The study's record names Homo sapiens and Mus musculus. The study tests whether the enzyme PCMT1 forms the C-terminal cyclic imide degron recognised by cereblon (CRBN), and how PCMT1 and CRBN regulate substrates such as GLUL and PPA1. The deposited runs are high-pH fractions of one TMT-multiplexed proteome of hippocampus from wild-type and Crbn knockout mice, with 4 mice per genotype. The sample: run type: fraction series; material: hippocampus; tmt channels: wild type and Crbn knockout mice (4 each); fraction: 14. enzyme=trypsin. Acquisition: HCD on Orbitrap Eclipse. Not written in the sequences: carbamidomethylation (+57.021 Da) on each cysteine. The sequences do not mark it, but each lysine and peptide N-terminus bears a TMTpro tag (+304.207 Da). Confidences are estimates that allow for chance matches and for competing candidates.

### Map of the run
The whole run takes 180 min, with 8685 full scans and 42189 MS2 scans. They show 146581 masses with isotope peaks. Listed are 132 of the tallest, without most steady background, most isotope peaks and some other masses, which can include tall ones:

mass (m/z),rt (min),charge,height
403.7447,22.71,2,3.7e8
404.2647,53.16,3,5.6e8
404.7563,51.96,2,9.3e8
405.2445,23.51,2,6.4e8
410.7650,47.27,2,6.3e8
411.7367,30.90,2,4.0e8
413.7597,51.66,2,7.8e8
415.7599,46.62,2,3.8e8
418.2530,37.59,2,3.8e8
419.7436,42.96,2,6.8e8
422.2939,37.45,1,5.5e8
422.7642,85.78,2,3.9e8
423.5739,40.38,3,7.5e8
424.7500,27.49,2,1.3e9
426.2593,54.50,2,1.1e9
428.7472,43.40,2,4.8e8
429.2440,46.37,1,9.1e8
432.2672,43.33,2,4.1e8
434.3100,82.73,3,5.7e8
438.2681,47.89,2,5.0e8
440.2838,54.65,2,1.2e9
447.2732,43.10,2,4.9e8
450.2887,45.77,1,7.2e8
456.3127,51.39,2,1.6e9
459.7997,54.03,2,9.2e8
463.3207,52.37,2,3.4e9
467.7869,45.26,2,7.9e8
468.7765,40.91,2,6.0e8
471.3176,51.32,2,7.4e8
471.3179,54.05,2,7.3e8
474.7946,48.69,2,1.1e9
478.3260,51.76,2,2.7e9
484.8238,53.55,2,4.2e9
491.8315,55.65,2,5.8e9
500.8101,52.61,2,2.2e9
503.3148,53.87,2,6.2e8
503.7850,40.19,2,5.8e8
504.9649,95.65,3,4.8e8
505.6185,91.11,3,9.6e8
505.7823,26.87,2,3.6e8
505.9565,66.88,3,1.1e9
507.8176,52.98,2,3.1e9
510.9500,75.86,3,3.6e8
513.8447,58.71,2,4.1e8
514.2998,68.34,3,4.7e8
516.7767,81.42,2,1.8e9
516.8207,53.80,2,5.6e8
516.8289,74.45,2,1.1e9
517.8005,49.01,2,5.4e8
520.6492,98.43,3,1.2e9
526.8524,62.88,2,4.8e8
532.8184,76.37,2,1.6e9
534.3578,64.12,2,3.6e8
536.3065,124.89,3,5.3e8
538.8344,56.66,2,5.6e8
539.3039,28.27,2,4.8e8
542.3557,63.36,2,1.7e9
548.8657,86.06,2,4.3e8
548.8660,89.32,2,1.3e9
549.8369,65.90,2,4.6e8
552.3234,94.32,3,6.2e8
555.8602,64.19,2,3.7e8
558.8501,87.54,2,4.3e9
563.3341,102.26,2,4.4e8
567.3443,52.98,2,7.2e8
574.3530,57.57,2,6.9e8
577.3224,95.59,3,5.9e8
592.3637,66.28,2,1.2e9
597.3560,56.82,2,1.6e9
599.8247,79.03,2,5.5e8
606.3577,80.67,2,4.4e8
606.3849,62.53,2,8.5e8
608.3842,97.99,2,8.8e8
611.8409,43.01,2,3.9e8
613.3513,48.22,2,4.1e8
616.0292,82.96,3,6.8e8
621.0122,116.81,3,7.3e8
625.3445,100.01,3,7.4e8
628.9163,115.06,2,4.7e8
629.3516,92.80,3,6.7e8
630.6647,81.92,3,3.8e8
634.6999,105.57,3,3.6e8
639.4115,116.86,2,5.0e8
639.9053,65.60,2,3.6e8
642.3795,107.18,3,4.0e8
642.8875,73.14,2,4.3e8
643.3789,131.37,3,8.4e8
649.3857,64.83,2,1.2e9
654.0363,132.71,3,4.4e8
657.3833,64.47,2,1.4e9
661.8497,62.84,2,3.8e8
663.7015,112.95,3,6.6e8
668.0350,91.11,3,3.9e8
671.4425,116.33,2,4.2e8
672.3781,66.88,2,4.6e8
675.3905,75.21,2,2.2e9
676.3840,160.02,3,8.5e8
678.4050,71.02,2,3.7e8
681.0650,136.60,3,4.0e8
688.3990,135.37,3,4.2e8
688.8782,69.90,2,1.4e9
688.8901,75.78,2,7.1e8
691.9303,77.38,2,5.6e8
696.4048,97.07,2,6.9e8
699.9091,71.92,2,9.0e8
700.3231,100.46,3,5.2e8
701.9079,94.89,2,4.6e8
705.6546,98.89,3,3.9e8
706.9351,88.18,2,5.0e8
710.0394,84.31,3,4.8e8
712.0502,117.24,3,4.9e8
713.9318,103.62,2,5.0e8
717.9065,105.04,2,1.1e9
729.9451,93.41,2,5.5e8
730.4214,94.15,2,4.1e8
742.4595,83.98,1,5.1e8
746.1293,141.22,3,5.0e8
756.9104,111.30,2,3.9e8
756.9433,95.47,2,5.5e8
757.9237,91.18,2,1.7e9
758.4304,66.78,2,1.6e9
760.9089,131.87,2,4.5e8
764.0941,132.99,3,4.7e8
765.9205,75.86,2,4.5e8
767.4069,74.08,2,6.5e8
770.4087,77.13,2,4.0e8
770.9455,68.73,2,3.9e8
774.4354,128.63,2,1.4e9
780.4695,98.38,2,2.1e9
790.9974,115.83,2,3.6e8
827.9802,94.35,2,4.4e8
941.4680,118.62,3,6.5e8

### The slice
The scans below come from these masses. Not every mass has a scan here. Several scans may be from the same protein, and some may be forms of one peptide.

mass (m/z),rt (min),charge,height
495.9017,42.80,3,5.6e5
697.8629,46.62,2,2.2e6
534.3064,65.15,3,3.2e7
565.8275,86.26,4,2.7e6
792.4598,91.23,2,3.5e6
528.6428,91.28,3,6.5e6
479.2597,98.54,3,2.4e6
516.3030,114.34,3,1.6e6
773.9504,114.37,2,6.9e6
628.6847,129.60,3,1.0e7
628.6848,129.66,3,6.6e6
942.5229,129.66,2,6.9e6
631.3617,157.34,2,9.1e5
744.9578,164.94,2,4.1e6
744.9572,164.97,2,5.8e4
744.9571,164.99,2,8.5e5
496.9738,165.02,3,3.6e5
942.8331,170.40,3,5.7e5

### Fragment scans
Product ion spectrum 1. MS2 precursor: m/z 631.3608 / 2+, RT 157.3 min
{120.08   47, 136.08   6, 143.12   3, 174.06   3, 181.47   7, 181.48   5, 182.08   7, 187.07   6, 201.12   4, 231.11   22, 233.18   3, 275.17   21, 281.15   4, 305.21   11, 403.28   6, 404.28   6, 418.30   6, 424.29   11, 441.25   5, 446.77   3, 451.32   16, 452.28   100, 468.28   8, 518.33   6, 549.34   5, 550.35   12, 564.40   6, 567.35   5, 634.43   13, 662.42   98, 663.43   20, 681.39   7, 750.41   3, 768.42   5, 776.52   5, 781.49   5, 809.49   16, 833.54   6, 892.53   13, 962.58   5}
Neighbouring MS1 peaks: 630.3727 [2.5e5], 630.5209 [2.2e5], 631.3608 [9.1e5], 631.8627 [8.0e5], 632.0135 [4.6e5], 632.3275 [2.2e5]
Candidate peptides:
1. FPLFTAVY | secure
From: Glycerol-3-phosphate dehydrogenase [NAD(+)], cytoplasmic (Gpd1, P13707) (or a close relative)
Ions assigned:
120.08	imm(F)
136.08	imm(Y)
182.08	y1+
281.15	y2+
305.21	whole tag
424.29	a1+
452.28	b1+
549.34	b2+
634.43	a3+
662.42	b3+
781.49	a4+
809.49	b4+
892.53	b5-H2O+

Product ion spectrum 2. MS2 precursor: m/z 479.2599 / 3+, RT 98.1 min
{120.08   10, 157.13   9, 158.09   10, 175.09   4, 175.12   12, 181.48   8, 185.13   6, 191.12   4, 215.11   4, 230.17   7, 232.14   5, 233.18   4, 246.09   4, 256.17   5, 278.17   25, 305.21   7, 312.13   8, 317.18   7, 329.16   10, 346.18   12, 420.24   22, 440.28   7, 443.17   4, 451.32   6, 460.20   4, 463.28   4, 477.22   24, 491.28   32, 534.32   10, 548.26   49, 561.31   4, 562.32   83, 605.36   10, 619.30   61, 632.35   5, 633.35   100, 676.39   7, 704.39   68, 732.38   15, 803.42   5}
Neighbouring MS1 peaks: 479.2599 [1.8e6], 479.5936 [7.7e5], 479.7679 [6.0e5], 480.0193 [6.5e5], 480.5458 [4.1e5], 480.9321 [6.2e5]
Candidate peptides:
1. DAAAALAAMNGR | secure
From: Nucleolysin TIAR (Tial1, P70318)
Ions assigned:
157.13	int(AL-CO)
158.09	y1-NH3+
175.12	y1+
185.13	int(AL)
215.11	y2-NH3+
232.14	y2+
246.09	int(MN)
256.17	int(AAL)
305.21	whole tag
329.16	y3-NH3+
346.18	y3+
420.24	b1+
460.20	y4-NH3+
463.28	a2+
477.22	y4+
491.28	b2+
534.32	a3+
548.26	y5+
562.32	b3+
605.36	a4+
619.30	y6+
633.35	b4+
676.39	a5+
704.39	b5+
732.38	y7+
803.42	y8+

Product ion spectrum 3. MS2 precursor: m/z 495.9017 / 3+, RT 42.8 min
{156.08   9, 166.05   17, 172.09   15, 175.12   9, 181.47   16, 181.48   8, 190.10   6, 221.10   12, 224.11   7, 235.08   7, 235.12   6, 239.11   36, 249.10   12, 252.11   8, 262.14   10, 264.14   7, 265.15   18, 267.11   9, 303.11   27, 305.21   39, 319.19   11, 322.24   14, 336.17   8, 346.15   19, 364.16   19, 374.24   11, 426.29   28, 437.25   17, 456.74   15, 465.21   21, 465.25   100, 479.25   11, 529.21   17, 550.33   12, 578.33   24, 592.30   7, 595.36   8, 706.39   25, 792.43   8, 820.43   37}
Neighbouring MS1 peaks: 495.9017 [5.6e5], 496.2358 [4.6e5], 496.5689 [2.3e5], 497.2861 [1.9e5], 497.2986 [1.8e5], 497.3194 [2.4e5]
Candidate peptides:
1. CLQNHPEHM(ox) | secure
From: Glycerol-3-phosphate dehydrogenase [NAD(+)], cytoplasmic (Gpd1, P13707)
Ions assigned:
166.05	y1+
224.11	int(NH-CO)
235.12	int(HP)
239.11	y2-CH4SO+
249.10	int(EH-H2O)
252.11	int(NH)
267.11	int(EH)
303.11	y2+
305.21	whole tag
346.15	int(HPE-H2O)
364.16	int(HPE)
437.25	a1+
465.21	y4-CH4SO+
465.25	b1+
479.25	b5++
529.21	y4+
550.33	a2+
578.33	b2+
592.30	b7++
706.39	b3+
792.43	a4+
820.43	b4+

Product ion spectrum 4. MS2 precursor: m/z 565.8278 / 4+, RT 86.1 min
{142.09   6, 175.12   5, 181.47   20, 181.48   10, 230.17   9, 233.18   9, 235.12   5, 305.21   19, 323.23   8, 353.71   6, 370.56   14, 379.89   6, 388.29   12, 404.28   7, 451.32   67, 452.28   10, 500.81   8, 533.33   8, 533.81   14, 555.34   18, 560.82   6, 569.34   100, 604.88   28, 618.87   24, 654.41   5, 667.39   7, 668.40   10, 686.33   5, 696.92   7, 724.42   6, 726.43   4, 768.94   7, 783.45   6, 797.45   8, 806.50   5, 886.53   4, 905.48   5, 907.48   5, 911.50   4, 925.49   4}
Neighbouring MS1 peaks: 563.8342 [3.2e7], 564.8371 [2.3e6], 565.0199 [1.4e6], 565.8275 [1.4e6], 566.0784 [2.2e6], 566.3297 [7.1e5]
Candidate peptides:
1. VETLRPHVVGSGGTDK | secure
From: Serine/threonine-protein kinase MARK2 (Mark2, Q05512)
Ions assigned:
235.12	int(PH)
305.21	whole tag
353.71	y4-H2O++
379.89	b7+++
404.28	b1+
451.32	y1+
452.28	b5++
500.81	b6++
533.33	b2+
560.82	b7-NH3++
569.34	b7++
618.87	b8++
667.39	y3+
668.40	b9++
696.92	b10++
724.42	y4+
768.94	b12++
797.45	b13++
886.53	b5-NH3+
905.48	b15++
907.48	y7-H2O+
925.49	y7+

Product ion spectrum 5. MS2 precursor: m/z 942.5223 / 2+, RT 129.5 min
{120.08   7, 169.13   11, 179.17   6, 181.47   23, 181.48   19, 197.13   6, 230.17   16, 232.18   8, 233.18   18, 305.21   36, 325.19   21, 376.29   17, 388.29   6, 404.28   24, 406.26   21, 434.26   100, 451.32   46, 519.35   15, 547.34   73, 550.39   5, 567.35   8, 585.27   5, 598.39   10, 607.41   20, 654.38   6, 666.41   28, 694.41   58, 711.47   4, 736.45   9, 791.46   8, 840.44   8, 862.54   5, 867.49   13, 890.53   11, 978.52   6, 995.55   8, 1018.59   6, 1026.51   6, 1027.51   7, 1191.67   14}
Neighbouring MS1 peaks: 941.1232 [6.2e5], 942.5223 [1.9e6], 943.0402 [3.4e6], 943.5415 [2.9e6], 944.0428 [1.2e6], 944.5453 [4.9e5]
Candidate peptides:
1. VYSADGEFLFK | secure
From: Tripartite motif-containing protein 3 (Trim3, Q9R1R2)
Ions assigned:
120.08	imm(F)
305.21	whole tag
376.29	a1+
404.28	b1+
451.32	y1+
567.35	b2+
598.39	y2+
654.38	b3+
711.47	y3+
840.44	b5+
1026.51	b7+
1027.51	b7+ iso1

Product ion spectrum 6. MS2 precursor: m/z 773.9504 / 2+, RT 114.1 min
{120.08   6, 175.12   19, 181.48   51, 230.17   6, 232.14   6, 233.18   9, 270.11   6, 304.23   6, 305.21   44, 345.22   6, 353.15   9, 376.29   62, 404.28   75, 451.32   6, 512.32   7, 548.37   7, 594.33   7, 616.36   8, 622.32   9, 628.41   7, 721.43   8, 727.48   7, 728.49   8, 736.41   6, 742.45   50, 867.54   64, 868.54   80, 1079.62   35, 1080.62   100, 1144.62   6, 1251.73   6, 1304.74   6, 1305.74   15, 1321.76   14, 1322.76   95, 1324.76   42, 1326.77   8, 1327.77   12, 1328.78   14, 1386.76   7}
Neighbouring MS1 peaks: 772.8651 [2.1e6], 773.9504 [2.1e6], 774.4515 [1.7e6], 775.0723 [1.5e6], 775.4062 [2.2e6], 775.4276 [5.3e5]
Candidate peptides:
1. VPDGM(ox)VGLIIGR | secure
From: Far upstream element-binding protein 2 (Khsrp, Q3U0V1)
Ions assigned:
175.12	y1+
232.14	y2+
270.11	int(PDG)
305.21	whole tag
345.22	y3+
376.29	a1+
404.28	b1+
616.36	b3+
628.41	y6+
727.48	y7+
867.54	y9-CH4SO+
1079.62	y11-CH4SO+

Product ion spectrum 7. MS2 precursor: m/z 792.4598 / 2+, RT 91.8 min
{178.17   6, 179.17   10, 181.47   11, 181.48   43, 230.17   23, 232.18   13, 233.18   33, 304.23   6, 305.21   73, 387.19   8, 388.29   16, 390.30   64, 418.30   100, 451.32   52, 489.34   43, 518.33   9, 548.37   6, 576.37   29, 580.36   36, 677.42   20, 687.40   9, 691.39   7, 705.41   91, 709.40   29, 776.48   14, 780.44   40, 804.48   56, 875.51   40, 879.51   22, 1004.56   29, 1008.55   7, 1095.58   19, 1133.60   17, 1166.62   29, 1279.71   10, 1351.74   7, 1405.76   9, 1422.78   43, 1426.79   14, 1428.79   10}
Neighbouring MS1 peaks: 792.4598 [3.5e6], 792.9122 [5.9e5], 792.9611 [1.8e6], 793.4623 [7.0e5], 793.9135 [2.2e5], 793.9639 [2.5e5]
Candidate peptides:
1. IASEVAEEK | secure
From: Glycerol-3-phosphate dehydrogenase [NAD(+)], cytoplasmic (Gpd1, P13707)
Ions assigned:
305.21	whole tag
387.19	int(ASEV)
390.30	a1+
418.30	b1+
451.32	y1+
489.34	b2+
548.37	a3+
576.37	b3+
580.36	y2+
677.42	a4+
687.40	b4-H2O+
691.39	y3-H2O+
705.41	b4+
709.40	y3+
776.48	a5+
780.44	y4+
804.48	b5+
875.51	b6+
879.51	y5+
1004.56	b7+
1008.55	y6+
1095.58	y7+
1133.60	b8+
1166.62	y8+

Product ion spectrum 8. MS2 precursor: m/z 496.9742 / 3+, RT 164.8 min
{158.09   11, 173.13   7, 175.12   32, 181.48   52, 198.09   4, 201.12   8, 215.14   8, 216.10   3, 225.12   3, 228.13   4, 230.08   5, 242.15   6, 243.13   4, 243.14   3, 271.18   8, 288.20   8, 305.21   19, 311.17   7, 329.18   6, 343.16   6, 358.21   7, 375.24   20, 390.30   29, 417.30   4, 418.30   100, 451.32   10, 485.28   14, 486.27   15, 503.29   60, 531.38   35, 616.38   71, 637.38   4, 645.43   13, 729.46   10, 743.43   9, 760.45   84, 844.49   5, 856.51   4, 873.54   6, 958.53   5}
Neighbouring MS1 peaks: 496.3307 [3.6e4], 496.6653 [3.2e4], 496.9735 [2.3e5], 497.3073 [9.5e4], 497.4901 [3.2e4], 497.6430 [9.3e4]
Candidate peptides:
1. IINDLLQSLR | secure
From: Far upstream element-binding protein 2 (Khsrp, Q3U0V1)
Ions assigned:
158.09	y1-NH3+
173.13	int(SL-CO)
175.12	y1+
198.09	int(QS-H2O)
201.12	int(SL)
216.10	int(QS)
228.13	int(IN)
230.08	int(ND)
242.15	int(LQ)
243.14	y4-H2O++
271.18	y2-NH3+
288.20	y2+
305.21	whole tag
311.17	int(LQS-H2O)
329.18	int(LQS)
343.16	int(IND)
358.21	y3-NH3+
375.24	y3+
390.30	a1+
418.30	b1+
485.28	y4-H2O+
486.27	y4-NH3+
503.29	y4+
531.38	b2+
616.38	y5+
645.43	b3+
729.46	y6+
743.43	b4-NH3+
760.45	b4+
844.49	y7+
856.51	b5-NH3+
873.54	b5+
958.53	y8+

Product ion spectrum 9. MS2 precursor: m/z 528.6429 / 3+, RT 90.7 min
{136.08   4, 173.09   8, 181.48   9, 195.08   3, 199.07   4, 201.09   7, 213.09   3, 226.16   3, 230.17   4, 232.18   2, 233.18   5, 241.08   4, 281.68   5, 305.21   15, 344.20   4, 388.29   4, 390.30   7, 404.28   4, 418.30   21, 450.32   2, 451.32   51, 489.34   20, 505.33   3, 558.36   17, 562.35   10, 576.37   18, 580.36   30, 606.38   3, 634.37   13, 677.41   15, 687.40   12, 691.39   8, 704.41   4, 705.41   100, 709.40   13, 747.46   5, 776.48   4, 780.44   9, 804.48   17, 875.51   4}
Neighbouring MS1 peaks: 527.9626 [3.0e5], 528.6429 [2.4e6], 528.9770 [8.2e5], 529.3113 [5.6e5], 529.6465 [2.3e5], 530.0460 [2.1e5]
Same neutral mass as scan 7, in a different charge state. Recurring here: that scan's b3+, b4+, b5+, b6+, y1+, y2+, y3+ and y4+.
Candidate peptides:
1. IASEVAEEK | secure
From: Glycerol-3-phosphate dehydrogenase [NAD(+)], cytoplasmic (Gpd1, P13707)
Ions assigned:
173.09	int(AE-CO)
201.09	int(AE)
226.16	y1++
281.68	y2-H2O++
305.21	whole tag
390.30	a1+
418.30	b1+
451.32	y1+
489.34	b2+
558.36	b3-H2O+
562.35	y2-H2O+
576.37	b3+
580.36	y2+
677.41	a4+
687.40	b4-H2O+
691.39	y3-H2O+
705.41	b4+
709.40	y3+
776.48	a5+
780.44	y4+
804.48	b5+
875.51	b6+

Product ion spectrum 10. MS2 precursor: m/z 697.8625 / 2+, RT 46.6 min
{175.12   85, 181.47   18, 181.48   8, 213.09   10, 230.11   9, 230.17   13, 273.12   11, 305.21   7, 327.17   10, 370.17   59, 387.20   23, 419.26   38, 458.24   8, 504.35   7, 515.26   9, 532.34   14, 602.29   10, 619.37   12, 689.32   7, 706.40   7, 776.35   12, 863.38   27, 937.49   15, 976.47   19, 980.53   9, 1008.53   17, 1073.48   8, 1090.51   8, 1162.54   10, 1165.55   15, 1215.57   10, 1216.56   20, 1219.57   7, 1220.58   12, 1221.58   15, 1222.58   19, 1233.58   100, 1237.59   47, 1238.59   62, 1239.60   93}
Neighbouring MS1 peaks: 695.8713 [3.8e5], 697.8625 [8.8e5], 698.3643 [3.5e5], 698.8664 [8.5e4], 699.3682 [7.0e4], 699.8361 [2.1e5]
Candidate peptides:
1. NISSSSGAPDR | secure
From: Serine/threonine-protein kinase MARK2 (Mark2, Q05512)
Ions assigned:
175.12	y1+
213.09	int(PD)
273.12	y2-NH3+
305.21	whole tag
370.17	y3-NH3+
387.20	y3+
419.26	b1+
458.24	y4+
504.35	a2+
515.26	y5+
532.34	b2+
602.29	y6+
619.37	b3+
689.32	y7+
706.40	b4+
776.35	y8+
863.38	y9+
937.49	b7+
976.47	y10+
980.53	a8+
1008.53	b8+

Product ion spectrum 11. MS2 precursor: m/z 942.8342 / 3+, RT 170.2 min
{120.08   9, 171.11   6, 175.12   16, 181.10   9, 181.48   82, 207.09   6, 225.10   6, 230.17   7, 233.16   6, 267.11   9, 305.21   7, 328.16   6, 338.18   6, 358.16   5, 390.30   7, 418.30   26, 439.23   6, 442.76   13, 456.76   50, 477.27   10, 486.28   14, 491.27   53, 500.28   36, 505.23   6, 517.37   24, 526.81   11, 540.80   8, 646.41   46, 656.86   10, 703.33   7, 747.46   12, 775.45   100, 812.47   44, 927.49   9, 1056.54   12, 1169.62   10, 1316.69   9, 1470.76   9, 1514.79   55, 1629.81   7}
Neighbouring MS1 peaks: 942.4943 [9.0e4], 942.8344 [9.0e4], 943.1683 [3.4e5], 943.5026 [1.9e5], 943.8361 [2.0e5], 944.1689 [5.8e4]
Candidate peptides:
1. LVEEHSVVDPTFIEDFLLTYR | secure
From: Rap guanine nucleotide exchange factor 2 (Rapgef2, Q8CHG7)
Ions assigned:
120.08	imm(F)
175.12	y1+
207.09	int(HS-H2O)
225.10	int(HS)
267.11	int(EH)
305.21	whole tag
338.18	y2+
358.16	int(VEE)
390.30	a1+
418.30	b1+
439.23	y3+
456.76	b5++
491.27	b6-H2O++
500.28	b6++
505.23	int(FIED)
517.37	b2+
540.80	b7-H2O++
646.41	b3+
656.86	b9++
703.33	int(PTFIED)
747.46	a4+
775.45	b4+
812.47	y6+
927.49	y7+
1056.54	y8+
1169.62	y9+
1316.69	y10+
1514.79	y12+
1629.81	y13+

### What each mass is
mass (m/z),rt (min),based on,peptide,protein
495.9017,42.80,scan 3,CLQNHPEHM(ox),Gpd1
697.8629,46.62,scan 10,NISSSSGAPDR,Mark2
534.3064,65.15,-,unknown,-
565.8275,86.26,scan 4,VETLRPHVVGSGGTDK,Mark2
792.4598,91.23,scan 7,IASEVAEEK,Gpd1
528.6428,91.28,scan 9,IASEVAEEK,Gpd1
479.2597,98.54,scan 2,DAAAALAAMNGR,Tial1
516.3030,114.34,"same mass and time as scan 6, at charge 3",VPDGM(ox)VGLIIGR,Khsrp
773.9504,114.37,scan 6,VPDGM(ox)VGLIIGR,Khsrp
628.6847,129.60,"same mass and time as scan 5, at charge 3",VYSADGEFLFK,Trim3
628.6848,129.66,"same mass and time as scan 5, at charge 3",VYSADGEFLFK,Trim3
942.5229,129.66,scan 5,VYSADGEFLFK,Trim3
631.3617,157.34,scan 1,FPLFTAVY,Gpd1 (or a close relative)
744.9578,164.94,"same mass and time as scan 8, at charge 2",IINDLLQSLR,Khsrp
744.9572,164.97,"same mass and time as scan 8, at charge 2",IINDLLQSLR,Khsrp
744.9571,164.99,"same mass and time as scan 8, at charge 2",IINDLLQSLR,Khsrp
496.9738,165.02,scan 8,IINDLLQSLR,Khsrp
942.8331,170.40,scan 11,LVEEHSVVDPTFIEDFLLTYR,Rapgef2

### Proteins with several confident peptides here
- Scans 1, 3, 7 and 9: 3 peptides of Glycerol-3-phosphate dehydrogenase [NAD(+)], cytoplasmic (Gpd1, P13707). These scans cover residues 152-160, 319-326 and 341-349 of its 349 residues. 1 of the peptides could also come from a close relative.
- Scans 4 and 10: 2 peptides of Serine/threonine-protein kinase MARK2 (Mark2, Q05512). These scans cover residues 571-581 and 653-668 of its 776 residues.
- Scans 6 and 8: 2 peptides of Far upstream element-binding protein 2 (Khsrp, Q3U0V1). These scans cover residues 152-163 and 386-395 of its 748 residues.